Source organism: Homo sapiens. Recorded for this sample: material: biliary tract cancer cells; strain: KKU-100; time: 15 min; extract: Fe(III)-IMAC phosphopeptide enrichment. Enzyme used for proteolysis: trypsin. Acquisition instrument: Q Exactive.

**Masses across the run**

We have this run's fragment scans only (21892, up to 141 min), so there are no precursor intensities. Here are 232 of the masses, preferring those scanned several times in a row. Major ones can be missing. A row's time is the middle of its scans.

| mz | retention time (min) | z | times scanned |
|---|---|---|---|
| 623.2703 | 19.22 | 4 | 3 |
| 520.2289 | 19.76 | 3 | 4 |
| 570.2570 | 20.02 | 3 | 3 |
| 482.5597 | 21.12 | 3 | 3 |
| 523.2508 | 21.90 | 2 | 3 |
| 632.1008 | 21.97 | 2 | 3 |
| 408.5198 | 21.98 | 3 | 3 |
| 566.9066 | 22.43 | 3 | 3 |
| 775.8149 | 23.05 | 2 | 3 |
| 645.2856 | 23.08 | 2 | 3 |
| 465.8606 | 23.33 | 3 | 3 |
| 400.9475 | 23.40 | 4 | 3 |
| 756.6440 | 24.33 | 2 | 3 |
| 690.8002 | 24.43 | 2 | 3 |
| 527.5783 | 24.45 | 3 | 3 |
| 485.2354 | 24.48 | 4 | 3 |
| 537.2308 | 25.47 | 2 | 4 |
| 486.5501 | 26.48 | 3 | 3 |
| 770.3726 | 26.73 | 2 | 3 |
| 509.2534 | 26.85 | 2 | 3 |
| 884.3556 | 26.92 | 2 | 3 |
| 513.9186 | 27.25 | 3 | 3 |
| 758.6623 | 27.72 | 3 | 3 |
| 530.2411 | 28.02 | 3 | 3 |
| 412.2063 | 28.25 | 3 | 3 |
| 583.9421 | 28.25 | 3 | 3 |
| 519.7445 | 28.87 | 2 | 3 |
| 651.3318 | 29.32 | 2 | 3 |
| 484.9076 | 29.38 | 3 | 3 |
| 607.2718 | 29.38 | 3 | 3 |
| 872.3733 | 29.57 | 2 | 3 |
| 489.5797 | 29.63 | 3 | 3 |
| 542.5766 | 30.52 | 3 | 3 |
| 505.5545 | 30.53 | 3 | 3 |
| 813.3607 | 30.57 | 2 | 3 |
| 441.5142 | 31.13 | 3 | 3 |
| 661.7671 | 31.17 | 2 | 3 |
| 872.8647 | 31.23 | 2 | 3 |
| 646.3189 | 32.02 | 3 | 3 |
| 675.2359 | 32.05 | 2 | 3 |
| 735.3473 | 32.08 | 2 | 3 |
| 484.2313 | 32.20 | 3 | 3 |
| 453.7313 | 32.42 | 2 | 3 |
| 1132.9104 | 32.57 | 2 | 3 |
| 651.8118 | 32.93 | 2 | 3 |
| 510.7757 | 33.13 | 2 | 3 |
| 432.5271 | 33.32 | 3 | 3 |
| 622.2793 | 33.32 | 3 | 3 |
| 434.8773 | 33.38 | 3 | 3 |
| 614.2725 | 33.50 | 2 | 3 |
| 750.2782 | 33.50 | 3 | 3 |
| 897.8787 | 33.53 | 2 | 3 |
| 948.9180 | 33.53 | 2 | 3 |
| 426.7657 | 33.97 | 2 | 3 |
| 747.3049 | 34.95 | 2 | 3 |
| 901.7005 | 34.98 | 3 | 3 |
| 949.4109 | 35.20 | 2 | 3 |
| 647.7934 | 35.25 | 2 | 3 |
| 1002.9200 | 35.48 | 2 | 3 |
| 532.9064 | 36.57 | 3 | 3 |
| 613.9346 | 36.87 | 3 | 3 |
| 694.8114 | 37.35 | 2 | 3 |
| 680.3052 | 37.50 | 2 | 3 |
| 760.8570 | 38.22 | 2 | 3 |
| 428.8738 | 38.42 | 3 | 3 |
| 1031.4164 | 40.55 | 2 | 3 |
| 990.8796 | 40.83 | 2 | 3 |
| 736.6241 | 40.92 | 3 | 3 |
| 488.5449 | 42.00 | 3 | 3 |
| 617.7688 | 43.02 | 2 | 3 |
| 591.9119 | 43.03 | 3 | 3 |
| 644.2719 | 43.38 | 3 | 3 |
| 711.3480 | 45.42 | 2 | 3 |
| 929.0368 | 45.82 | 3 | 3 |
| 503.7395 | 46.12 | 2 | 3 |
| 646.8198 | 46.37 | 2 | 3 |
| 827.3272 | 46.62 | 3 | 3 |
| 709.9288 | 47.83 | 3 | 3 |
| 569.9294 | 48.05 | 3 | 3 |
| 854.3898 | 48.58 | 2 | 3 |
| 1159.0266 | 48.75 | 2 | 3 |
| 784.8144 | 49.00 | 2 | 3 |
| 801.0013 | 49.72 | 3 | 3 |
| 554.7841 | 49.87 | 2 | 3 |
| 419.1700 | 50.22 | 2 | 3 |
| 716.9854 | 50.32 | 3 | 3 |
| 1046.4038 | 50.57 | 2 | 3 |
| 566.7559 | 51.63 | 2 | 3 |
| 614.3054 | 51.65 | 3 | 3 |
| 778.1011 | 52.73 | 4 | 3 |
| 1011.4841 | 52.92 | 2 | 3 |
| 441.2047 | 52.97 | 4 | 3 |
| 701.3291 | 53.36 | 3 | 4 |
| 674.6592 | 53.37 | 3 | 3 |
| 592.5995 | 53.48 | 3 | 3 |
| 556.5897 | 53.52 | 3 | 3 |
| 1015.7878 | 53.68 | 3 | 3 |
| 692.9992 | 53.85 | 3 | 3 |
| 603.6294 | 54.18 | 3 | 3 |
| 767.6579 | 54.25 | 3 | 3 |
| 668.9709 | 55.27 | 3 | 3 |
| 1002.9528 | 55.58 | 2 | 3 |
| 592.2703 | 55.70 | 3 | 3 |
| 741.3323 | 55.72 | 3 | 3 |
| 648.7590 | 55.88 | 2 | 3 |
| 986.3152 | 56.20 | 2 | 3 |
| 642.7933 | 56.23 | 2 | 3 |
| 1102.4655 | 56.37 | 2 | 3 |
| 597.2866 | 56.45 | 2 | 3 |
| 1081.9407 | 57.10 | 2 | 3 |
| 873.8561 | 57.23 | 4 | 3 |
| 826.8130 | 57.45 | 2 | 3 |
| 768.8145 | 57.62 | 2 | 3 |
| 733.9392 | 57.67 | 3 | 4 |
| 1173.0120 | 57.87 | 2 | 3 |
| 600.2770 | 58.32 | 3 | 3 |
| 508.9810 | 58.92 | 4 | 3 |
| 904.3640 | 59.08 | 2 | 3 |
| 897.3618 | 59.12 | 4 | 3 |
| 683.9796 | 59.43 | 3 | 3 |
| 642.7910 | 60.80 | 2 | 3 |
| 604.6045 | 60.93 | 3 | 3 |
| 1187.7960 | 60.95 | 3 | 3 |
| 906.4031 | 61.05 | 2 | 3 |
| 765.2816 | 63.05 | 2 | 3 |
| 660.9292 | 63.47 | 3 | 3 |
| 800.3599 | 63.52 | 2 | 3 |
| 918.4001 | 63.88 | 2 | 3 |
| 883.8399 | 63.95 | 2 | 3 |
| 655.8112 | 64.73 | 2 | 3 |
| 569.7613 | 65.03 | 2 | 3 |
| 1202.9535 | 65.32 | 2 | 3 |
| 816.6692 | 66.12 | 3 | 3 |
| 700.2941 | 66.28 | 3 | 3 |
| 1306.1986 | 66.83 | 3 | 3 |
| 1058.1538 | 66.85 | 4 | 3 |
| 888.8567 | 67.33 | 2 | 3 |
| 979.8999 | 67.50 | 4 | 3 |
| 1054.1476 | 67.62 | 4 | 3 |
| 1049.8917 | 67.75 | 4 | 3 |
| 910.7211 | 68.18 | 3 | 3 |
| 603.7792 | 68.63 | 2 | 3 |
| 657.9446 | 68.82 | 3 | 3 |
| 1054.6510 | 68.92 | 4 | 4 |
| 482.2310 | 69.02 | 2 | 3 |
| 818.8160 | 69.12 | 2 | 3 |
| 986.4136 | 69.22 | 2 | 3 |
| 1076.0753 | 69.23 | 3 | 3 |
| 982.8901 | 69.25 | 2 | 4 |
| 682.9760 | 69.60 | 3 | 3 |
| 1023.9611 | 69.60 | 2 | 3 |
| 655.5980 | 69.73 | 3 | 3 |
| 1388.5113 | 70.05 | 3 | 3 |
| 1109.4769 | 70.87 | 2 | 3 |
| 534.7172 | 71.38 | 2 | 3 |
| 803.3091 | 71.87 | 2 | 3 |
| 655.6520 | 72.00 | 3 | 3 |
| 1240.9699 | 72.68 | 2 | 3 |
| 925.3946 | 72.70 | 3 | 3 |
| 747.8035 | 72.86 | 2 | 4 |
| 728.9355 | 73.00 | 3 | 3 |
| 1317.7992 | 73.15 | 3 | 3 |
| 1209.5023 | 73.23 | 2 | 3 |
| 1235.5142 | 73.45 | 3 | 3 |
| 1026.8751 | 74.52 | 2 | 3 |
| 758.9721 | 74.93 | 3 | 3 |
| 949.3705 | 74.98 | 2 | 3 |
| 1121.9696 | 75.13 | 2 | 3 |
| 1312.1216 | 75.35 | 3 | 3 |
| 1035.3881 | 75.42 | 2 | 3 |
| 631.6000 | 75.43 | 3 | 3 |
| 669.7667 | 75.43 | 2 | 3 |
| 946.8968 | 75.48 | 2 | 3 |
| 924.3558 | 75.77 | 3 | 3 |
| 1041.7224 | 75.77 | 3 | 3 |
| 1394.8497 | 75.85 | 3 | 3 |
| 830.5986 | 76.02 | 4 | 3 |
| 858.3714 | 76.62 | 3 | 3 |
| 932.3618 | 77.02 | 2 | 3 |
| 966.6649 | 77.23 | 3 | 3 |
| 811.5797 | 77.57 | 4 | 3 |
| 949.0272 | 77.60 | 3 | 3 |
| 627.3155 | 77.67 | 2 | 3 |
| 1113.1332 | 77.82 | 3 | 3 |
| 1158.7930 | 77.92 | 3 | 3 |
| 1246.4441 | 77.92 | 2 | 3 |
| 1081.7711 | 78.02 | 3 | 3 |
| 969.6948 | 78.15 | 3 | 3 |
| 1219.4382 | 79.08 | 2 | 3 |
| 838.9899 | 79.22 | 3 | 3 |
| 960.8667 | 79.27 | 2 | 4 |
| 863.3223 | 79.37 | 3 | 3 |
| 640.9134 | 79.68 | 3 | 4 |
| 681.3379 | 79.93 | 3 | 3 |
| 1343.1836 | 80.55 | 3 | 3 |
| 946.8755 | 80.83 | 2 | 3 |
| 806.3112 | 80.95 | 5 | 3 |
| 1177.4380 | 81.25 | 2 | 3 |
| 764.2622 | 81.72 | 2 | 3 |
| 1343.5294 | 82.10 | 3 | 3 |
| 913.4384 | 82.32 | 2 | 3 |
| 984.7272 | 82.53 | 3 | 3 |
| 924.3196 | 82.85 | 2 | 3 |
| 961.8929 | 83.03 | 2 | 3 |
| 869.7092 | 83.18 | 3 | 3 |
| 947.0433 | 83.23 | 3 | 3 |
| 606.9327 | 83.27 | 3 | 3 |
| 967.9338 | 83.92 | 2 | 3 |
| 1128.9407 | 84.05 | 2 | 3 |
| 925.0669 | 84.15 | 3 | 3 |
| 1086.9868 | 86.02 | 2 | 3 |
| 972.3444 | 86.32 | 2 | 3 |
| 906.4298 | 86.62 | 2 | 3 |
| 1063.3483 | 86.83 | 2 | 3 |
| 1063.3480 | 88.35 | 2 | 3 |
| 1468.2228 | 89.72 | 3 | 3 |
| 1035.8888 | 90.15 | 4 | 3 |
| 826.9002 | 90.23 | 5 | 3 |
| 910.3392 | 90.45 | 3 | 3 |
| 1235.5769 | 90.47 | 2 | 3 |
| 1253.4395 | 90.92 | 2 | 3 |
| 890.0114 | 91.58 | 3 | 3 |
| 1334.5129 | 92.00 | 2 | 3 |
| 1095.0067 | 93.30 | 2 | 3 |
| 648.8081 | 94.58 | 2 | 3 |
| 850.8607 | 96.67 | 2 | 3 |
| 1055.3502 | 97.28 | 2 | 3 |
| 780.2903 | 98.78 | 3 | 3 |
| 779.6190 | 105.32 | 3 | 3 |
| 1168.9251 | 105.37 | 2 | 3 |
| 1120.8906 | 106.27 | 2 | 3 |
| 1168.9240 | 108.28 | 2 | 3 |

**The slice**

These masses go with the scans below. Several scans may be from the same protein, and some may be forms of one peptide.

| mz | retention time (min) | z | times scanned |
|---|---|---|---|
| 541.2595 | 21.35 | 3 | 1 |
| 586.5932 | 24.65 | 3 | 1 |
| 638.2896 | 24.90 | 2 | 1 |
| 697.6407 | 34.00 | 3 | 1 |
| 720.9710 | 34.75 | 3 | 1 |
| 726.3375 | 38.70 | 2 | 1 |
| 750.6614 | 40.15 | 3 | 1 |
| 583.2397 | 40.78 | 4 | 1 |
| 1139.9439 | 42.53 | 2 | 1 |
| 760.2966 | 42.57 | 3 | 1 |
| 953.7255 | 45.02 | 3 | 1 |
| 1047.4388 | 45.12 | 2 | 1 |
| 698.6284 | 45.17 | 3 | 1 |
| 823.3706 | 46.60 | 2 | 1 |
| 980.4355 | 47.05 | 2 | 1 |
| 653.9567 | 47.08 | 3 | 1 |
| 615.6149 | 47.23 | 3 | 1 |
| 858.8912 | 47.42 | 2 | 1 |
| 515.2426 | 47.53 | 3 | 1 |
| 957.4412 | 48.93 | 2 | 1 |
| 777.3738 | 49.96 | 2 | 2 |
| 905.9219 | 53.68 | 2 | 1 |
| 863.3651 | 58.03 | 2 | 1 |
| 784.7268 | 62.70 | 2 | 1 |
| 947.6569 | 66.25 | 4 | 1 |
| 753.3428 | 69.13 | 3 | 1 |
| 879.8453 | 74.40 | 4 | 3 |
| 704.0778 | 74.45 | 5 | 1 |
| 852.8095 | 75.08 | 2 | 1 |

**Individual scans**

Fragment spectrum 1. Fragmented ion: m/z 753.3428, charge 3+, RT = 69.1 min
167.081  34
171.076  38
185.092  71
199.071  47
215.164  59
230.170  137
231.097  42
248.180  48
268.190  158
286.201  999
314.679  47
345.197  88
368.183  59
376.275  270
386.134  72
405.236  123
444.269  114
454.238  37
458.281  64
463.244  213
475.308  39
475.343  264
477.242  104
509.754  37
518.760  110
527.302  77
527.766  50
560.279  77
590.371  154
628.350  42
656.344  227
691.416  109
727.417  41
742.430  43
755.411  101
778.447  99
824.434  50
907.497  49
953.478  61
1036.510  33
Match: (+229.16)-DLS(+79.97)EVS(+79.97)ETTESTDVK(+229.16), probability 50%; or (+229.16)-DLS(+79.97)EVSET(+79.97)TESTDVK(+229.16), probability 30%; or (+229.16)-DLS(+79.97)EVSETT(+79.97)ESTDVK(+229.16), probability 20%
The fragments leave the site open.
From: N-alpha-acetyltransferase 10 (NAA10, P41227)
Marked peaks for the leading candidate: [(230.170, "intact tag"), (345.197, "b1+"), (376.275, "y1+"), (458.281, "b2+"), (475.343, "y2+"), (527.302, "b3-H3PO4+"), (590.371, "y3+"), (656.344, "b4-H3PO4+"), (691.416, "y4+"), (755.411, "b5-H3PO4+"), (778.447, "y5+"), (907.497, "y6+")]

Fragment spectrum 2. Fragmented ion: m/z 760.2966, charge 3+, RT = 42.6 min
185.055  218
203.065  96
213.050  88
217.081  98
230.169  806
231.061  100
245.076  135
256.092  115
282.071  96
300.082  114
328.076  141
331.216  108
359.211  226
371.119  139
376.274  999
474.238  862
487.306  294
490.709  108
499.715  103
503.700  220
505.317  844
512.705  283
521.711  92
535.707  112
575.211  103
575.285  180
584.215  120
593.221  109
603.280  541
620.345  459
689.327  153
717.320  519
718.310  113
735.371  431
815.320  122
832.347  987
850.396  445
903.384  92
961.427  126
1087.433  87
Match: (+229.16)-EDENDAS(+79.97)DDEDDDEK(+229.16), probability 99%
From: PAX3- and PAX7-binding protein 1 (PAXBP1, Q9Y5B6)
Marked peaks: [(203.065, "internal DD-CO"), (217.081, "internal DE-CO"), (230.169, "intact tag"), (231.061, "internal DD"), (245.076, "internal DE"), (331.216, "a1+"), (359.211, "b1+"), (376.274, "y1+"), (474.238, "b2+"), (487.306, "y2-H2O+"), (505.317, "y2+"), (575.285, "a3+"), (603.280, "b3+"), (620.345, "y3+"), (689.327, "a4+"), (717.320, "b4+"), (735.371, "y4+"), (815.320, "b5-NH3+"), (832.347, "b5+"), (850.396, "y5+"), (903.384, "b6+"), (961.427, "y6-H2O+"), (1087.433, "b8-H3PO4+")]

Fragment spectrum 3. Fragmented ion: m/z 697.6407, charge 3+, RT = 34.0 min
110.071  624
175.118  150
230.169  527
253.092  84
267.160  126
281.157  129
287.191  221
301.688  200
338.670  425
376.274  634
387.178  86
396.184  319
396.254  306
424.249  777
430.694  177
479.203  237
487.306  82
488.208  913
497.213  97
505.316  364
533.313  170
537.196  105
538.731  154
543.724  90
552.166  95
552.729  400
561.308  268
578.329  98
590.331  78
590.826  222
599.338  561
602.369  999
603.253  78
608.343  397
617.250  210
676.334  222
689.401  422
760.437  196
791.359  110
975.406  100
Match: (+229.16)-GHHDDS(+79.97)DEEASPEK(+229.16), probability 99%
From: Centrosome-associated protein 350 (CEP350, Q5VT06)
Marked peaks: [(110.071, "immonium H"), (230.169, "intact tag"), (253.092, "internal HD"), (281.157, "b3++"), (287.191, "b1+"), (301.688, "y3++"), (338.670, "b4++"), (376.274, "y1+"), (387.178, "b5-H2O++"), (396.184, "b5++"), (396.254, "a2+"), (424.249, "b2+"), (430.694, "b6-H3PO4++"), (487.306, "y2-H2O+"), (488.208, "b7-H3PO4++"), (505.316, "y2+"), (533.313, "a3+"), (537.196, "b7++"), (552.729, "b8-H3PO4++"), (561.308, "b3+"), (602.369, "y3+"), (617.250, "b9-H3PO4++"), (676.334, "b4+"), (689.401, "y4+"), (760.437, "y5+"), (791.359, "b5+"), (975.406, "b7-H3PO4+")]

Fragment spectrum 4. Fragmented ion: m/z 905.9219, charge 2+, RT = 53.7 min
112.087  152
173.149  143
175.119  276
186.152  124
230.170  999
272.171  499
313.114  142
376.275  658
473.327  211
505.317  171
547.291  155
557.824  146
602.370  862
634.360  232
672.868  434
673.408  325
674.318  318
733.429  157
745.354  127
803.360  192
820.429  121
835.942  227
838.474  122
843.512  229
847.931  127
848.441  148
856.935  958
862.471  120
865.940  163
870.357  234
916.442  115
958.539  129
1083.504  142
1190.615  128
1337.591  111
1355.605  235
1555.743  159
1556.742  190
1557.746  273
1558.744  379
Match: (+42.01)-AAS(+79.97)DTERDGLAPEK(+229.16), probability 85%; or (+42.01)-AASDT(+79.97)ERDGLAPEK(+229.16), probability 15%
The fragments leave the site open.
From: Arginine/serine-rich coiled-coil protein 2 (RSRC2, Q7L4I2)
Marked peaks for the leading candidate: [(112.087, "immonium R-NH3"), (230.170, "intact tag"), (376.275, "y1+"), (505.317, "y2+"), (557.824, "y8++"), (602.370, "y3+"), (672.868, "y10++"), (673.408, "y4+"), (843.512, "y6+"), (856.935, "p-H3PO4++"), (870.357, "b8-H3PO4+"), (958.539, "y7+"), (1337.591, "b13-H3PO4+")]

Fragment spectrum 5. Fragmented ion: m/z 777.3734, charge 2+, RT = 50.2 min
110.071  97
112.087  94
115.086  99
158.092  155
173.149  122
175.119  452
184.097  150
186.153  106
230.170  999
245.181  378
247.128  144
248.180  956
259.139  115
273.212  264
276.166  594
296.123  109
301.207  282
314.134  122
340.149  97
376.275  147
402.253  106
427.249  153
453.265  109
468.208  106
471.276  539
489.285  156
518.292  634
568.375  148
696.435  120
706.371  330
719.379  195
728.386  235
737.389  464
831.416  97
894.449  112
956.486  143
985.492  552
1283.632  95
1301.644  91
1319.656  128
Match: (+229.16)-ATS(+79.97)PGPTDLETR, probability 99%
From: Centrosome-associated protein 350 (CEP350, Q5VT06)
Marked peaks: [(112.087, "immonium R-NH3"), (158.092, "y1-NH3+"), (175.119, "y1+"), (230.170, "intact tag"), (259.139, "y2-NH3+"), (273.212, "a1+"), (276.166, "y2+"), (296.123, "internal PTD-H2O"), (301.207, "b1+"), (314.134, "internal PTD"), (402.253, "b2+"), (468.208, "internal PGPTD"), (471.276, "b3-H3PO4+"), (518.292, "y4+"), (728.386, "p-H3PO4++"), (831.416, "y7+"), (985.492, "y9+")]

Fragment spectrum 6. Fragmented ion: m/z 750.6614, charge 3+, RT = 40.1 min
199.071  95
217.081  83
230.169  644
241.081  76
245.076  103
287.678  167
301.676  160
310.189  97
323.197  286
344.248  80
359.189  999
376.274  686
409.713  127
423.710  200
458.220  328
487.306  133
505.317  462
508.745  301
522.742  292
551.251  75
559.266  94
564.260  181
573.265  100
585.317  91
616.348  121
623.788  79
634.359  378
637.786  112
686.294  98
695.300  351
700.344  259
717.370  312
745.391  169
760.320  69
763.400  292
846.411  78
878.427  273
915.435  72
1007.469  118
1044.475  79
Match: (+229.16)-RSEDES(+79.97)ETEDEEEK(+229.16), probability 99%
From: DNA replication licensing factor MCM3 (MCM3, P25205)
Marked peaks: [(199.071, "internal SE-H2O"), (217.081, "internal SE"), (230.169, "intact tag"), (245.076, "internal ED"), (301.676, "b3++"), (359.189, "b4++"), (376.274, "y1+"), (423.710, "b5++"), (458.220, "b6-H3PO4++"), (487.306, "y2-H2O+"), (505.317, "y2+"), (522.742, "b7-H3PO4++"), (573.265, "b8-H3PO4++"), (585.317, "b3-NH3+"), (616.348, "y3-H2O+"), (634.359, "y3+"), (637.786, "b9-H3PO4++"), (695.300, "b10-H3PO4++"), (700.344, "b4-NH3+"), (717.370, "b4+"), (745.391, "y4-H2O+"), (763.400, "y4+"), (846.411, "b5+"), (878.427, "y5+"), (915.435, "b6-H3PO4+"), (1007.469, "y6+"), (1044.475, "b7-H3PO4+")]

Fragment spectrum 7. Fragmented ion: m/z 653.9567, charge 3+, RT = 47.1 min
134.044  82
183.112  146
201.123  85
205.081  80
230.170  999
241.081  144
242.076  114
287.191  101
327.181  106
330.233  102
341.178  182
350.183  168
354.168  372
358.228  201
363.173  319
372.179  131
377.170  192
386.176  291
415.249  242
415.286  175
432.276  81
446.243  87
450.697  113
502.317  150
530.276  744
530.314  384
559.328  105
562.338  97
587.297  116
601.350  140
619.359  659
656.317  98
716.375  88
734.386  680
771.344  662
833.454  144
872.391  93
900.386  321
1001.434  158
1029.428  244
Match: (+229.16)-GAGDGS(+79.97)DEEVDGK(+229.16)AD, probability 99%
From: Myosin-9 (MYH9, P35579)
Marked peaks: [(134.044, "y1+"), (205.081, "y2+"), (230.170, "intact tag"), (287.191, "b1+"), (330.233, "a2+"), (358.228, "b2+"), (415.249, "b3+"), (415.286, "internal GK(+229.16)"), (530.276, "b4+"), (530.314, "internal DGK(+229.16)"), (562.338, "y3+"), (587.297, "b5+"), (601.350, "y4-H2O+"), (619.359, "y4+"), (656.317, "b6-H3PO4+"), (716.375, "y5-H2O+"), (734.386, "y5+"), (771.344, "b7-H3PO4+"), (833.454, "y6+"), (900.386, "b8-H3PO4+"), (1029.428, "b9-H3PO4+")]

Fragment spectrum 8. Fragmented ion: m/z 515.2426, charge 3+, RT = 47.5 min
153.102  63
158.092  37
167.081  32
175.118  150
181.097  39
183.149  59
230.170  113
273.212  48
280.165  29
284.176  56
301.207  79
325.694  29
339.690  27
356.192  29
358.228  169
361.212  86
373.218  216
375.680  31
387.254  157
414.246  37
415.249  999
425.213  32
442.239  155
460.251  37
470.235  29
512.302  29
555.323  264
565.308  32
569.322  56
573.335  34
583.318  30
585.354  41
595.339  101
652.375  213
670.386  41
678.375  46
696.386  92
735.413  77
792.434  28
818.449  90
Match: (+229.16)-AGGPTT(+79.97)PLS(+79.97)PTR, probability 55%; or (+229.16)-AGGPT(+79.97)TPLS(+79.97)PTR, probability 35%; or (+229.16)-AGGPT(+79.97)T(+79.97)PLSPTR, probability 10%
The fragments leave the site open.
From: Lamin-B1 (LMNB1, P20700)
Marked peaks for the leading candidate: [(158.092, "y1-NH3+"), (175.118, "y1+"), (230.170, "intact tag"), (273.212, "a1+"), (301.207, "b1+"), (356.192, "y3-NH3+"), (358.228, "b2+"), (373.218, "y3+"), (375.680, "y6++"), (387.254, "a3+"), (415.249, "b3+"), (442.239, "y4-H3PO4+"), (512.302, "b4+"), (555.323, "y5-H3PO4+"), (595.339, "b5-H2O+"), (652.375, "y6-H3PO4+"), (696.386, "b6-H3PO4+")]

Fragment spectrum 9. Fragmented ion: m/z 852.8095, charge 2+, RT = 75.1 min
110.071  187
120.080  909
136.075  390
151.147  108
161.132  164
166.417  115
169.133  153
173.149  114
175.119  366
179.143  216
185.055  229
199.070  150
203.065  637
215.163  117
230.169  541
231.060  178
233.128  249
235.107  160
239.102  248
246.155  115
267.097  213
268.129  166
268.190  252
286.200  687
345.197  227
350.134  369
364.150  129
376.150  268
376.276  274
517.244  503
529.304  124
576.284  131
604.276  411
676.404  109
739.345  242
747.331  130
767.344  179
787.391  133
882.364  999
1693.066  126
Match: (+229.16)-DGDSYDPYDFS(+79.97)D, probability 60%
From: DNA replication licensing factor MCM3 (MCM3, P25205), if the peptide is right
Marked peaks: [(120.080, "immonium F"), (136.075, "immonium Y"), (203.065, "y2-H3PO4+"), (230.169, "intact tag"), (345.197, "b1+"), (350.134, "y3-H3PO4+"), (376.150, "internal YDP"), (517.244, "b3+"), (576.284, "a4+"), (604.276, "b4+"), (739.345, "a5+"), (767.344, "b5+"), (882.364, "b6+")]

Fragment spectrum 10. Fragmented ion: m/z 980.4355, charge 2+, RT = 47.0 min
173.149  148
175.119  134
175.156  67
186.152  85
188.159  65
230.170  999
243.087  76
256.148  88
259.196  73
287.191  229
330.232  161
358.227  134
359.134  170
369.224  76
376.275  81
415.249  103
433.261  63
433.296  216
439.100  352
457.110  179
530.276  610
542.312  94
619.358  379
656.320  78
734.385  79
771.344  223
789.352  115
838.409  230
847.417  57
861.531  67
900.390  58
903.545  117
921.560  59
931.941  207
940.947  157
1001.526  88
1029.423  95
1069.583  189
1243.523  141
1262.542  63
The same neutral mass as scan 7, in a different charge state and at about the same time. The peaks in common include scan 7's b1+, b2+, b3+, b4+, y4+ and y5+.
Match: (+229.16)-GAGDGS(+79.97)DEEVDGK(+229.16)AD, probability 99%
From: Myosin-9 (MYH9, P35579)
Marked peaks: [(230.170, "intact tag"), (259.196, "a1+"), (287.191, "b1+"), (330.232, "a2+"), (358.227, "b2+"), (415.249, "b3+"), (530.276, "b4+"), (619.358, "y4+"), (656.320, "b6-H3PO4+"), (734.385, "y5+"), (771.344, "b7-H3PO4+"), (900.390, "b8-H3PO4+"), (1029.423, "b9-H3PO4+"), (1243.523, "b11-H3PO4+")]

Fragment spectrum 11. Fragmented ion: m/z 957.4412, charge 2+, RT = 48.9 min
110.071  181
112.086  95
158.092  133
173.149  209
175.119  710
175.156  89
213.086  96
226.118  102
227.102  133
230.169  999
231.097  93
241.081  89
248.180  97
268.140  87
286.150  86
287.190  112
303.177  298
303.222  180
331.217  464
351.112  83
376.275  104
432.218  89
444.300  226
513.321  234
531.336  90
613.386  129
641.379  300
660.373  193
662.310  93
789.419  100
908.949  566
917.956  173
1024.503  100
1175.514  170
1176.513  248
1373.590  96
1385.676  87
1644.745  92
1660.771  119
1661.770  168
Match: (+229.16)-TLS(+79.97)QPEASETEEQR, probability 95%
From: Centrosomal protein of 72 kDa (CEP72, Q9P209)
Marked peaks: [(112.086, "immonium R-NH3"), (158.092, "y1-NH3+"), (175.119, "y1+"), (230.169, "intact tag"), (286.150, "y2-NH3+"), (303.177, "y2+"), (303.222, "a1+"), (331.217, "b1+"), (432.218, "y3+"), (444.300, "b2+"), (513.321, "b3-H3PO4+"), (641.379, "b4-H3PO4+"), (662.310, "y5+"), (1175.514, "y10+")]

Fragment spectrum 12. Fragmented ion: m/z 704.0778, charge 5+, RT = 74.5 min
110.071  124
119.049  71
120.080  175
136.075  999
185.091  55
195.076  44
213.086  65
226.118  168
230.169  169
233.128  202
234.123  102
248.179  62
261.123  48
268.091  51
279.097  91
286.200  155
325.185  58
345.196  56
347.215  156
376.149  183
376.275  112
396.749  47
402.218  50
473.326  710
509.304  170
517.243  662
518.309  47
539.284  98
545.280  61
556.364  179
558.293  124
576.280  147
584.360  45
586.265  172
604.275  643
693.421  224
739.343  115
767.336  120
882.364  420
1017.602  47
Match: (+229.16)-DGDSYDPYDFS(+79.97)DT(+79.97)EEEM(+15.99)PQVHT(+79.97)PK(+229.16), probability 40%; or (+229.16)-DGDSYDPY(+79.97)DFS(+79.97)DTEEEM(+15.99)PQVHT(+79.97)PK(+229.16), probability 35%; or (+229.16)-DGDSYDPY(+79.97)DFSDT(+79.97)EEEM(+15.99)PQVHT(+79.97)PK(+229.16), probability 20%
The fragments leave the site open.
From: DNA replication licensing factor MCM3 (MCM3, P25205)
Marked peaks for the leading candidate: [(110.071, "immonium H"), (120.080, "immonium F"), (136.075, "immonium Y"), (185.091, "internal DP-CO"), (213.086, "internal DP"), (226.118, "internal PQ"), (230.169, "intact tag"), (233.128, "internal PY-CO"), (261.123, "internal PY"), (279.097, "internal YD"), (325.185, "internal PQV"), (345.196, "b1+"), (347.215, "y4-H3PO4++"), (376.149, "internal YDP"), (376.275, "y1+"), (396.749, "y5-H3PO4++"), (402.218, "b2+"), (473.326, "y2+"), (509.304, "y7-H3PO4++"), (517.243, "b3+"), (556.364, "y3-H3PO4+"), (558.293, "y7++"), (576.280, "a4+"), (586.265, "b4-H2O+"), (604.275, "b4+"), (693.421, "y4-H3PO4+"), (739.343, "a5+"), (767.336, "b5+"), (882.364, "b6+"), (1017.602, "y7-H3PO4+")]

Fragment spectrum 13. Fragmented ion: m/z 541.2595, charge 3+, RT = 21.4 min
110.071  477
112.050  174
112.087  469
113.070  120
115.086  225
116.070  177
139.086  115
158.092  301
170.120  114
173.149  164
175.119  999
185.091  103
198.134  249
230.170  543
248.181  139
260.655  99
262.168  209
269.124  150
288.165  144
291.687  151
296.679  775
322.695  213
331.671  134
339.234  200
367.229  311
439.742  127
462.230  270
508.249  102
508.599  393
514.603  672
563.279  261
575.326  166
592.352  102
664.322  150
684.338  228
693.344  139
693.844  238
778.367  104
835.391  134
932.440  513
Match: (+229.16)-HRS(+79.97)PGNTTTGER, probability 99%
From: Centrosomal P4.1-associated protein (CPAP, Q9HC77)
Marked peaks: [(110.071, "immonium H"), (112.087, "immonium R-NH3"), (158.092, "y1-NH3+"), (175.119, "y1+"), (230.170, "intact tag"), (262.168, "b2++"), (269.124, "internal PGN"), (296.679, "b3-H3PO4++"), (339.234, "a1+"), (367.229, "b1+"), (462.230, "y4+"), (508.599, "p-H3PO4+++"), (563.279, "y5+"), (592.352, "b3-H3PO4+"), (664.322, "y6+"), (778.367, "y7+"), (835.391, "y8+"), (932.440, "y9+")]

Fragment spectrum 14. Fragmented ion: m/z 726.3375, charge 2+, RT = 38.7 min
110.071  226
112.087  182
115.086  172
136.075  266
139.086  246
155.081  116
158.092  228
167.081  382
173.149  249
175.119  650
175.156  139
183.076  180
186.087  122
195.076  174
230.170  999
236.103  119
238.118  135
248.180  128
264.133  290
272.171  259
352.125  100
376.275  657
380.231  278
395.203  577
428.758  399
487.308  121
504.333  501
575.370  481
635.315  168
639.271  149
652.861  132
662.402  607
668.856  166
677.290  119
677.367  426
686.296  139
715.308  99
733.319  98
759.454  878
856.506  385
Match: (+42.01)-SANNS(+79.97)PPSAQK(+229.16), probability 85%; or (+42.01)-S(+79.97)ANNSPPSAQK(+229.16), probability 10%
The fragments leave the site open.
From: Serine/threonine-protein kinase D3 (PRKD3, O94806)
Marked peaks for the leading candidate: [(183.076, "b2-H2O+"), (230.170, "intact tag"), (376.275, "y1+"), (380.231, "y5++"), (428.758, "y6++"), (487.308, "y2-NH3+"), (504.333, "y2+"), (575.370, "y3+"), (662.402, "y4+"), (759.454, "y5+"), (856.506, "y6+")]

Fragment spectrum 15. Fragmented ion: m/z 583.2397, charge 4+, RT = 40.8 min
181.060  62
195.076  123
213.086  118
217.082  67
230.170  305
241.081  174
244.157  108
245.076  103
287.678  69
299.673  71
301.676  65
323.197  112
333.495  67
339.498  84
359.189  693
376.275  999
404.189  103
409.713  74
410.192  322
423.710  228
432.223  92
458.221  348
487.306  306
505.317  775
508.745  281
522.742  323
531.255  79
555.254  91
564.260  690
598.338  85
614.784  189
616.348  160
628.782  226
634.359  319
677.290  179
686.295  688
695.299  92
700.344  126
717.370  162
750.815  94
Relative to scan 6, this peptide measures about 79.97 Da heavier. The peaks in common include that scan's b3++, b4+, b4++, b5++, y1+, y2+ and y3+.
Match: (+229.16)-RSEDES(+79.97)ET(+79.97)EDEEEK(+229.16), probability 99%
From: DNA replication licensing factor MCM3 (MCM3, P25205)
Marked peaks: [(217.082, "internal SE"), (230.170, "intact tag"), (244.157, "y2-H2O++"), (245.076, "internal ED"), (301.676, "b3++"), (359.189, "b4++"), (376.275, "y1+"), (423.710, "b5++"), (458.221, "b6-H3PO4++"), (487.306, "y2-H2O+"), (505.317, "y2+"), (522.742, "b7-H3PO4++"), (616.348, "y3-H2O+"), (634.359, "y3+"), (700.344, "b4-NH3+"), (717.370, "b4+")]

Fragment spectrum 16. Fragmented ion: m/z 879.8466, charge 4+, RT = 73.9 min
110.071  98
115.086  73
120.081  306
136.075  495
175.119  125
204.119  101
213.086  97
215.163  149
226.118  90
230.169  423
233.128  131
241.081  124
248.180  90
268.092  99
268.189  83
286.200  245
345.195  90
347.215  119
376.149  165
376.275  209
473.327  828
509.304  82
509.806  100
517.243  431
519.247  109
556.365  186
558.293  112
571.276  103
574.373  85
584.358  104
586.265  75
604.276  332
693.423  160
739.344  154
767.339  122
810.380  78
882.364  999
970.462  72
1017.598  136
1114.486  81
Match: (+229.16)-DGDSYDPYDFS(+79.97)DT(+79.97)EEEM(+15.99)PQVHT(+79.97)PK(+229.16), probability 35%; or (+229.16)-DGDSYDPY(+79.97)DFS(+79.97)DTEEEM(+15.99)PQVHT(+79.97)PK(+229.16), probability 30%; or (+229.16)-DGDSYDPY(+79.97)DFSDT(+79.97)EEEM(+15.99)PQVHT(+79.97)PK(+229.16), probability 20%
The fragments leave the site open.
From: DNA replication licensing factor MCM3 (MCM3, P25205)
Marked peaks for the leading candidate: [(110.071, "immonium H"), (120.081, "immonium F"), (136.075, "immonium Y"), (213.086, "internal DP"), (226.118, "internal PQ"), (230.169, "intact tag"), (345.195, "b1+"), (347.215, "y4-H3PO4++"), (376.149, "internal YDP"), (376.275, "y1+"), (473.327, "y2+"), (509.304, "y7-H3PO4++"), (509.806, "y7-H3PO4++ isotope"), (517.243, "b3+"), (556.365, "y3-H3PO4+"), (558.293, "y7++"), (586.265, "b4-H2O+"), (604.276, "b4+"), (693.423, "y4-H3PO4+"), (739.344, "a5+"), (767.339, "b5+"), (882.364, "b6+"), (1017.598, "y7-H3PO4+")]

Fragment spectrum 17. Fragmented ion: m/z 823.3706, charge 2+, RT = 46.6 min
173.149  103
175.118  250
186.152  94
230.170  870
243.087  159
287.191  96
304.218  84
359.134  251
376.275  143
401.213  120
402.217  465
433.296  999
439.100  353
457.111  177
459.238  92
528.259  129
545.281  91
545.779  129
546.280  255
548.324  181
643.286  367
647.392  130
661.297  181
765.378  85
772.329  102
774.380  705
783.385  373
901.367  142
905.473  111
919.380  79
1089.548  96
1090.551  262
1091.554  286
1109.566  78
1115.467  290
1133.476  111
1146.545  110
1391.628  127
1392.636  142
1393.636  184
Match: (+229.16)-GDGS(+79.97)DEEVDGK(+229.16), probability 99%
From: Myosin-9 (MYH9, P35579)
Marked peaks: [(230.170, "intact tag"), (287.191, "b1+"), (376.275, "y1+"), (402.217, "b2+"), (433.296, "y2+"), (459.238, "b3+"), (528.259, "b4-H3PO4+"), (548.324, "y3+"), (643.286, "b5-H3PO4+"), (647.392, "y4+"), (772.329, "b6-H3PO4+"), (774.380, "p-H3PO4++"), (901.367, "b7-H3PO4+"), (905.473, "y6+"), (1115.467, "b9-H3PO4+"), (1146.545, "y9-H3PO4+")]

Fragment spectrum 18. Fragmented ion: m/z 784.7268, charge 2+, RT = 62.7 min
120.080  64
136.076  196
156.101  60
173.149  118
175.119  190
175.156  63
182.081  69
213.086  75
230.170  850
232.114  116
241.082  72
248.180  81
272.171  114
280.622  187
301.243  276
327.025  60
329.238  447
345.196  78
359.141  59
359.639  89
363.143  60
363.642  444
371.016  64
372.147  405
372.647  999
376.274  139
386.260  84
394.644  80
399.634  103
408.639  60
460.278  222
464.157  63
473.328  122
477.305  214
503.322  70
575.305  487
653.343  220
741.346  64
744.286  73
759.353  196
Match: unassigned

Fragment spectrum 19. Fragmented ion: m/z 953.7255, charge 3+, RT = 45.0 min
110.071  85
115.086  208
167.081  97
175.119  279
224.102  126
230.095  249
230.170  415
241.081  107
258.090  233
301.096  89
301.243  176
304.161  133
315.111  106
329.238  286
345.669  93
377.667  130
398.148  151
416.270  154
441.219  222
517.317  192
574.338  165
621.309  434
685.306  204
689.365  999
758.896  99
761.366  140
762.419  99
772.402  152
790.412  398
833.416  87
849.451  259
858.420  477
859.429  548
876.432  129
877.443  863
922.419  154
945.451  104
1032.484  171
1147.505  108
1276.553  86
Match: (+229.16)-VSTGDTSPC(+57.02)GTEEDSSPAS(+79.97)PM(+15.99)HER, probability 98%
From: Uncharacterized protein KIAA0930 (KIAA0930, Q6ICG6)
Marked peaks: [(110.071, "immonium H"), (175.119, "y1+"), (230.095, "internal PC(+57.02)-CO"), (230.170, "intact tag"), (258.090, "internal PC(+57.02)"), (301.243, "a1+"), (304.161, "y2+"), (315.111, "internal PC(+57.02)G"), (329.238, "b1+"), (377.667, "y6-H3PO4++"), (416.270, "b2+"), (441.219, "y3+"), (517.317, "b3+"), (574.338, "b4+"), (621.309, "y5-CH4SO+"), (685.306, "y5+"), (689.365, "b5+"), (762.419, "a6+"), (772.402, "b6-H2O+"), (790.412, "b6+"), (849.451, "a7+"), (859.429, "b7-H2O+"), (877.443, "b7+"), (922.419, "y8-H3PO4+")]

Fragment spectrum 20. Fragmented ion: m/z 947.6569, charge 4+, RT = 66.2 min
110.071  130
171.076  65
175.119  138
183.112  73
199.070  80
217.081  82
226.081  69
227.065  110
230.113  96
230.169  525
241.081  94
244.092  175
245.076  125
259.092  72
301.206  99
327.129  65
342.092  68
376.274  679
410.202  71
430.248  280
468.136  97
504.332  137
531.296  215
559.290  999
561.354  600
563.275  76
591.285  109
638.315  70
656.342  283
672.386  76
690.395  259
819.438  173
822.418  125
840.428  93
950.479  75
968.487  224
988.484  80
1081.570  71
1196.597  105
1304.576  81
Match: (+229.16)-AEEPPSQLDQDTQVQDMDEGS(+79.97)DDEEEGQK(+229.16), probability 85%; or (+229.16)-AEEPPSQLDQDT(+79.97)QVQDMDEGSDDEEEGQK(+229.16), probability 15%
The fragments leave the site open.
From: Splicing factor 3A subunit 1 (SF3A1, Q15459)
Marked peaks for the leading candidate: [(199.070, "internal DT-H2O"), (217.081, "internal DT"), (227.065, "internal DE-H2O"), (230.113, "internal TQ"), (230.169, "intact tag"), (241.081, "internal EE-H2O"), (244.092, "internal DQ"), (245.076, "internal DE"), (259.092, "internal EE"), (301.206, "b1+"), (376.274, "y1+"), (410.202, "internal PPSQ"), (430.248, "b2+"), (504.332, "y2+"), (531.296, "a3+"), (559.290, "b3+"), (561.354, "y3+"), (638.315, "internal PPSQLD"), (656.342, "b4+"), (672.386, "y4-H2O+"), (690.395, "y4+"), (819.438, "y5+"), (822.418, "b6-H2O+"), (840.428, "b6+"), (950.479, "b7-H2O+"), (968.487, "b7+"), (1081.570, "b8+"), (1196.597, "b9+"), (1304.576, "y10-H3PO4+")]

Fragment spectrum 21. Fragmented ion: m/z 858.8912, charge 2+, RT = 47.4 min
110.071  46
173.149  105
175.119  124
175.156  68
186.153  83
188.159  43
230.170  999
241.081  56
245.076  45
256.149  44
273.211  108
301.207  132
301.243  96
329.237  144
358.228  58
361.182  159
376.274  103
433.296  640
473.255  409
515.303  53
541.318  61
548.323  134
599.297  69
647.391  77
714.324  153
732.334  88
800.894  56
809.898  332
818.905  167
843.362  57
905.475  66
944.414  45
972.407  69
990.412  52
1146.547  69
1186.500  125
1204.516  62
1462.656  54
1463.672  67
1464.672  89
Against scan 17, this peptide measures about 71.04 Da heavier. Shared peaks include that scan's y1+, y2+, y3+, y4+ and y6+. Moved by the same mass: that scan's b1+ to 358.228 (b2+ here), b2+ to 473.255 (b3+ here).
Match: (+229.16)-AGDGS(+79.97)DEEVDGK(+229.16), probability 99%
From: Myosin-9 (MYH9, P35579)
Marked peaks: [(230.170, "intact tag"), (245.076, "internal DE"), (273.211, "a1+"), (301.207, "b1+"), (358.228, "b2+"), (376.274, "y1+"), (433.296, "y2+"), (473.255, "b3+"), (548.323, "y3+"), (599.297, "b5-H3PO4+"), (647.391, "y4+"), (714.324, "b6-H3PO4+"), (809.898, "p-H3PO4++"), (843.362, "b7-H3PO4+"), (905.475, "y6+"), (972.407, "b8-H3PO4+"), (1146.547, "y9-H3PO4+"), (1186.500, "b10-H3PO4+")]

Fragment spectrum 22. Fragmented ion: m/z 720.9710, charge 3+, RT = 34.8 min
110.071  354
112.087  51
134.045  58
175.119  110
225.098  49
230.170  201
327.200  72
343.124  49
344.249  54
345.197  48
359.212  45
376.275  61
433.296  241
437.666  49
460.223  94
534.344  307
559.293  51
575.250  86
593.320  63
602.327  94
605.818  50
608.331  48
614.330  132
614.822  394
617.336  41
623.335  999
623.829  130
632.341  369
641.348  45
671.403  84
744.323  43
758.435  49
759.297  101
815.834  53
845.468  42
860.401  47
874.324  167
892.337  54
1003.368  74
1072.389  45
Match: (+229.16)-DDDS(+79.97)DDESQSSHTGK(+229.16), probability 98%
From: E3 UFM1-protein ligase 1 (UFL1, O94874)
Marked peaks: [(110.071, "immonium H"), (230.170, "intact tag"), (327.200, "y4-H2O++"), (345.197, "b1+"), (376.275, "y1+"), (433.296, "y2+"), (460.223, "b2+"), (534.344, "y3+"), (575.250, "b3+"), (671.403, "y4+"), (758.435, "y5+"), (759.297, "b5-H3PO4+"), (845.468, "y6+"), (874.324, "b6-H3PO4+"), (1003.368, "b7-H3PO4+")]

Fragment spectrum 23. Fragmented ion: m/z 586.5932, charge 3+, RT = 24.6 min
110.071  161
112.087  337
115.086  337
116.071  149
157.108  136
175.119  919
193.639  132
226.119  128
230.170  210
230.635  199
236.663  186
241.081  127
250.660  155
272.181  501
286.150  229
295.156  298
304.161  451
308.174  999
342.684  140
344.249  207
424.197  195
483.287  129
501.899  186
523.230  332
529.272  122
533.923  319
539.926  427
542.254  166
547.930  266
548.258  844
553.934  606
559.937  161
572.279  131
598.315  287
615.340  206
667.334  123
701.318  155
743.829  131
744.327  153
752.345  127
Match: (+229.16)-RNDS(+79.97)EEEERER, probability 99%
From: PAX3- and PAX7-binding protein 1 (PAXBP1, Q9Y5B6)
Marked peaks: [(112.087, "immonium R-NH3"), (157.108, "y1-H2O+"), (175.119, "y1+"), (193.639, "b1++"), (230.170, "intact tag"), (230.635, "y3++"), (250.660, "b2++"), (286.150, "y2-H2O+"), (295.156, "y4++"), (304.161, "y2+"), (308.174, "b3++"), (342.684, "b4-H3PO4++"), (424.197, "y6++"), (483.287, "b2-NH3+"), (523.230, "y8-H3PO4++"), (553.934, "p-H3PO4+++"), (572.279, "y4-NH3+"), (598.315, "b3-NH3+"), (615.340, "b3+"), (701.318, "y5-NH3+")]

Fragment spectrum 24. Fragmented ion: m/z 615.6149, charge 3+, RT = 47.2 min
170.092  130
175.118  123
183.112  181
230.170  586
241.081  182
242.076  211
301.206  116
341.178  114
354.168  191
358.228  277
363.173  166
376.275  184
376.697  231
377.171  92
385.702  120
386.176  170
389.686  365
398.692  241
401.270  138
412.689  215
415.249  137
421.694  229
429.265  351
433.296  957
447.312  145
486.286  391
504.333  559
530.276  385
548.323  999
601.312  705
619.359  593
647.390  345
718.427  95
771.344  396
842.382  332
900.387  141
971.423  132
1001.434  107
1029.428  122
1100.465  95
Relative to scan 7, the neutral mass is about 115.03 Da lighter. The peaks in common include scan 7's b2+, b3+ and b4+. Shifted by that mass: that scan's y3+ to 447.312 (y2+ here), y4+ to 504.333 (y3+ here), y5+ to 619.359 (y4+ here), y6+ to 718.427 (y5+ here).
Match: (+229.16)-GAGDGS(+79.97)DEEVDGK(+229.16)A, probability 99%
From: Myosin-9 (MYH9, P35579)
Marked peaks: [(230.170, "intact tag"), (358.228, "b2+"), (415.249, "b3+"), (447.312, "y2+"), (504.333, "y3+"), (530.276, "b4+"), (619.359, "y4+"), (718.427, "y5+"), (771.344, "b7-H3PO4+"), (900.387, "b8-H3PO4+"), (1029.428, "b9-H3PO4+")]

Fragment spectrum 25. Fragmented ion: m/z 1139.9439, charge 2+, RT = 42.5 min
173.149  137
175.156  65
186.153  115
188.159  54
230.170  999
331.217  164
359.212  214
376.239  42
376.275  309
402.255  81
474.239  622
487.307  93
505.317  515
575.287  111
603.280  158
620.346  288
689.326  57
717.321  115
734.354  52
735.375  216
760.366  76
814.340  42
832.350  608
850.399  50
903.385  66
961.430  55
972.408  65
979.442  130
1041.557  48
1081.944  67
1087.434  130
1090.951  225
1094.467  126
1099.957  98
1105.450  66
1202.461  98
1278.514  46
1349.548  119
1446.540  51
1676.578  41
The same neutral mass as scan 2, at another charge and at about the same time. Shared peaks include scan 2's b4+, b5+, b6+, y1+, y2+, y3+, y4+ and y5+.
Match: (+229.16)-EDENDAS(+79.97)DDEDDDEK(+229.16), probability 99%
From: PAX3- and PAX7-binding protein 1 (PAXBP1, Q9Y5B6)
Marked peaks: [(230.170, "intact tag"), (331.217, "a1+"), (359.212, "b1+"), (376.275, "y1+"), (474.239, "b2+"), (487.307, "y2-H2O+"), (505.317, "y2+"), (575.287, "a3+"), (603.280, "b3+"), (620.346, "y3+"), (689.326, "a4+"), (717.321, "b4+"), (735.375, "y4+"), (814.340, "b5-H2O+"), (832.350, "b5+"), (850.399, "y5+"), (903.385, "b6+"), (961.430, "y6-H2O+"), (972.408, "b7-H3PO4+"), (979.442, "y6+"), (1087.434, "b8-H3PO4+"), (1090.951, "p-H3PO4++"), (1094.467, "y7+"), (1202.461, "b9-H3PO4+"), (1278.514, "y9-H3PO4+"), (1349.548, "y10-H3PO4+"), (1446.540, "b11-H3PO4+")]

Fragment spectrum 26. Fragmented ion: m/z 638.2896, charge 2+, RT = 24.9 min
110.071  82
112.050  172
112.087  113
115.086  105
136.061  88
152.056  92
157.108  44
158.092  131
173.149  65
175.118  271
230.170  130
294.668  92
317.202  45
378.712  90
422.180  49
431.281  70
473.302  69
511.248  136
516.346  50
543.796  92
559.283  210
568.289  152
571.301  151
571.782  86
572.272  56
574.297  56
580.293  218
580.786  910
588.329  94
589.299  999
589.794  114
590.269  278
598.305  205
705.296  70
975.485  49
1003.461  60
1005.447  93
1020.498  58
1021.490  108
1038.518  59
Match: (+229.16)-SRDVS(+79.97)C(+57.02)SR, probability 95%
From: Myeloid-associated differentiation marker (MYADM, Q96S97)
Marked peaks: [(112.087, "immonium R-NH3"), (157.108, "y1-H2O+"), (158.092, "y1-NH3+"), (175.118, "y1+"), (230.170, "intact tag"), (317.202, "b1+"), (378.712, "b5-H3PO4++"), (422.180, "y3+"), (473.302, "b2+"), (571.301, "b3-NH3+"), (588.329, "b3+"), (589.299, "p-H3PO4++"), (590.269, "y5-H3PO4+"), (705.296, "y6-H3PO4+")]

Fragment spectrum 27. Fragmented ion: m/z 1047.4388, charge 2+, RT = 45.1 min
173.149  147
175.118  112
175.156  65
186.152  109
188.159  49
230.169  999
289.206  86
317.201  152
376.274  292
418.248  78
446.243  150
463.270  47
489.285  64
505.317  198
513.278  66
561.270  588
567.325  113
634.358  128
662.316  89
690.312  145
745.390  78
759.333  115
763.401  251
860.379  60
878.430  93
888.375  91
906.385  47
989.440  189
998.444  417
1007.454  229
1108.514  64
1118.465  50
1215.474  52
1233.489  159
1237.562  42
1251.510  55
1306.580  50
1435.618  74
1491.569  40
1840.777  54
Against scan 6, the neutral mass is about 156.10 Da lighter. Shared peaks include that scan's y1+, y2+, y3+, y4+ and y5+. Shifted by that mass: that scan's b4+ to 561.270 (b3+ here), b5+ to 690.312 (b4+ here).
Match: (+229.16)-SEDES(+79.97)ETEDEEEK(+229.16), probability 95%
From: DNA replication licensing factor MCM3 (MCM3, P25205)
Marked peaks: [(230.169, "intact tag"), (289.206, "a1+"), (317.201, "b1+"), (376.274, "y1+"), (418.248, "a2+"), (446.243, "b2+"), (505.317, "y2+"), (561.270, "b3+"), (634.358, "y3+"), (662.316, "a4+"), (690.312, "b4+"), (745.390, "y4-H2O+"), (759.333, "b5-H3PO4+"), (763.401, "y4+"), (878.430, "y5+"), (888.375, "b6-H3PO4+"), (998.444, "p-H3PO4++"), (1108.514, "y7+"), (1118.465, "b8-H3PO4+"), (1233.489, "b9-H3PO4+"), (1237.562, "y8+"), (1306.580, "y9-H3PO4+"), (1435.618, "y10-H3PO4+"), (1491.569, "b11-H3PO4+")]

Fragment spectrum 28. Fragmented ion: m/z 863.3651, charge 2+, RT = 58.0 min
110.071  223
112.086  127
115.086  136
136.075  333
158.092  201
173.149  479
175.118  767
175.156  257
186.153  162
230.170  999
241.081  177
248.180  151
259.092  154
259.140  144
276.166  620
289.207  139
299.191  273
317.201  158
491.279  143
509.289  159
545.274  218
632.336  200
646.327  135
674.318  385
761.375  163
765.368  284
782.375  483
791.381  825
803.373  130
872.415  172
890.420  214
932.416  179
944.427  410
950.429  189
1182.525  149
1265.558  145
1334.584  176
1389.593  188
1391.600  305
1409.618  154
Match: (+229.16)-S(+79.97)M(+15.99)YEEEINETR, probability 95%
From: Lamin-B1 (LMNB1, P20700)
Marked peaks: [(112.086, "immonium R-NH3"), (136.075, "immonium Y"), (158.092, "y1-NH3+"), (175.118, "y1+"), (230.170, "intact tag"), (259.140, "y2-NH3+"), (276.166, "y2+"), (632.336, "y5+"), (761.375, "y6+"), (872.415, "y7-H2O+"), (890.420, "y7+"), (1182.525, "y9+"), (1265.558, "y10-CH4SO+")]

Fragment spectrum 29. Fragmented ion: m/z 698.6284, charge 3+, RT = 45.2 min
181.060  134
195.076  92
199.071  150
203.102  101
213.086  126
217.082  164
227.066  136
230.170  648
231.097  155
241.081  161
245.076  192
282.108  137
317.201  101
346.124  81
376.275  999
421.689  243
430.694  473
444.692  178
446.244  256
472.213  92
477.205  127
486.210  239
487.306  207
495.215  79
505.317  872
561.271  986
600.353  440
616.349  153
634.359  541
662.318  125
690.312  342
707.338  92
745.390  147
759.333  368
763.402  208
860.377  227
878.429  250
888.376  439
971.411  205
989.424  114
The same neutral mass as scan 27, in a different charge state and at about the same time. Shared peaks include scan 27's b2+, b3+, b4+, y1+, y2+, y3+, y4+ and y5+.
Match: (+229.16)-SEDES(+79.97)ETEDEEEK(+229.16), probability 99%
From: DNA replication licensing factor MCM3 (MCM3, P25205)
Marked peaks: [(203.102, "internal ET-CO"), (213.086, "internal ET-H2O"), (217.082, "internal ED-CO"), (227.066, "internal ED-H2O"), (230.170, "intact tag"), (231.097, "internal ET"), (245.076, "internal ED"), (317.201, "b1+"), (346.124, "internal TED"), (376.275, "y1+"), (446.244, "b2+"), (487.306, "y2-H2O+"), (505.317, "y2+"), (561.271, "b3+"), (616.349, "y3-H2O+"), (634.359, "y3+"), (662.318, "a4+"), (690.312, "b4+"), (745.390, "y4-H2O+"), (759.333, "b5-H3PO4+"), (763.402, "y4+"), (878.429, "y5+"), (888.376, "b6-H3PO4+"), (989.424, "b7-H3PO4+")]

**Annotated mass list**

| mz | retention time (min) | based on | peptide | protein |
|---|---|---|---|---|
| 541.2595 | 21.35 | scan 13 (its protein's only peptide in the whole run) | (+229.16)-HRS(+79.97)PGNTTTGER | CPAP (rests on one peptide) |
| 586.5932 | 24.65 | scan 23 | (+229.16)-RNDS(+79.97)EEEERER | PAXBP1 |
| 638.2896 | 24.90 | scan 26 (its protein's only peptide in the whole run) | (+229.16)-SRDVS(+79.97)C(+57.02)SR | MYADM (rests on one peptide) |
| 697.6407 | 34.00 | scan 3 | (+229.16)-GHHDDS(+79.97)DEEASPEK(+229.16) | CEP350 |
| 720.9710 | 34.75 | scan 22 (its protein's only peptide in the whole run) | (+229.16)-DDDS(+79.97)DDESQSSHTGK(+229.16) | UFL1 (rests on one peptide) |
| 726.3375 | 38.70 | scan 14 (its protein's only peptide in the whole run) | (+42.01)-SANNS(+79.97)PPSAQK(+229.16) (site uncertain) | PRKD3 (rests on one peptide) |
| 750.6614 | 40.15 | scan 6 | (+229.16)-RSEDES(+79.97)ETEDEEEK(+229.16) | MCM3 |
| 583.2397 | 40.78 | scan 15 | (+229.16)-RSEDES(+79.97)ET(+79.97)EDEEEK(+229.16) | MCM3 |
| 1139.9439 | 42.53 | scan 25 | (+229.16)-EDENDAS(+79.97)DDEDDDEK(+229.16) | PAXBP1 |
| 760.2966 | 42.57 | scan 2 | (+229.16)-EDENDAS(+79.97)DDEDDDEK(+229.16) | PAXBP1 |
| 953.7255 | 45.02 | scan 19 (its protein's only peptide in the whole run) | (+229.16)-VSTGDTSPC(+57.02)GTEEDSSPAS(+79.97)PM(+15.99)HER | KIAA0930 (rests on one peptide) |
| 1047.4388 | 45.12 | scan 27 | (+229.16)-SEDES(+79.97)ETEDEEEK(+229.16) | MCM3 |
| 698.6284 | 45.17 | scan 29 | (+229.16)-SEDES(+79.97)ETEDEEEK(+229.16) | MCM3 |
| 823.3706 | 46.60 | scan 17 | (+229.16)-GDGS(+79.97)DEEVDGK(+229.16) | MYH9 |
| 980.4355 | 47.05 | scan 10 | (+229.16)-GAGDGS(+79.97)DEEVDGK(+229.16)AD | MYH9 |
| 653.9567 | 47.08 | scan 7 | (+229.16)-GAGDGS(+79.97)DEEVDGK(+229.16)AD | MYH9 |
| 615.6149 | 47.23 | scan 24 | (+229.16)-GAGDGS(+79.97)DEEVDGK(+229.16)A | MYH9 |
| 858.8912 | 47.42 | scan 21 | (+229.16)-AGDGS(+79.97)DEEVDGK(+229.16) | MYH9 |
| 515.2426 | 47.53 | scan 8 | (+229.16)-AGGPTT(+79.97)PLS(+79.97)PTR (site uncertain) | LMNB1 |
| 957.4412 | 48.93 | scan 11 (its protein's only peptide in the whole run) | (+229.16)-TLS(+79.97)QPEASETEEQR | CEP72 (rests on one peptide) |
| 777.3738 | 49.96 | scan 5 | (+229.16)-ATS(+79.97)PGPTDLETR | CEP350 |
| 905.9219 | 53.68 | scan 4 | (+42.01)-AAS(+79.97)DTERDGLAPEK(+229.16) (site uncertain) | RSRC2 |
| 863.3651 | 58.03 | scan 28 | (+229.16)-S(+79.97)M(+15.99)YEEEINETR | LMNB1 |
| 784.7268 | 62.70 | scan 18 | not assigned | - |
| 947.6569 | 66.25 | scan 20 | (+229.16)-AEEPPSQLDQDTQVQDMDEGS(+79.97)DDEEEGQK(+229.16) (site uncertain) | SF3A1 |
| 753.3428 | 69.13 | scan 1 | (+229.16)-DLS(+79.97)EVS(+79.97)ETTESTDVK(+229.16) (site uncertain) | NAA10 |
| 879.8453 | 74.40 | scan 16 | (+229.16)-DGDSYDPYDFS(+79.97)DT(+79.97)EEEM(+15.99)PQVHT(+79.97)PK(+229.16) (site uncertain) | MCM3 |
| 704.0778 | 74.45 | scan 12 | (+229.16)-DGDSYDPYDFS(+79.97)DT(+79.97)EEEM(+15.99)PQVHT(+79.97)PK(+229.16) (site uncertain) | MCM3 |
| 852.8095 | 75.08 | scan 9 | (+229.16)-DGDSYDPYDFS(+79.97)D (uncertain) | MCM3, if the peptide is right |

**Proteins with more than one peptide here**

- Scans 2, 23 and 25: 2 peptides of PAX3- and PAX7-binding protein 1 (PAXBP1, Q9Y5B6). These scans cover residues 13-23 and 256-270 of its 917 residues.
- Scans 3 and 5: 2 peptides of Centrosome-associated protein 350 (CEP350, Q5VT06). These scans cover residues 1643-1656 and 1816-1827 of its 3117 residues.
- Scans 6, 12, 15, 16, 27 and 29: 3 peptides of DNA replication licensing factor MCM3 (MCM3, P25205). These scans cover residues 667-680 and 701-724 of its 808 residues. Scan 9 may belong here too.
- Scans 7, 10, 17, 21 and 24: 4 peptides of Myosin-9 (MYH9, P35579). These scans cover residues 1938-1952 of its 1960 residues.
- Scans 8 and 28: 2 peptides of Lamin-B1 (LMNB1, P20700). These scans cover residues 15-26 and 210-220 of its 586 residues.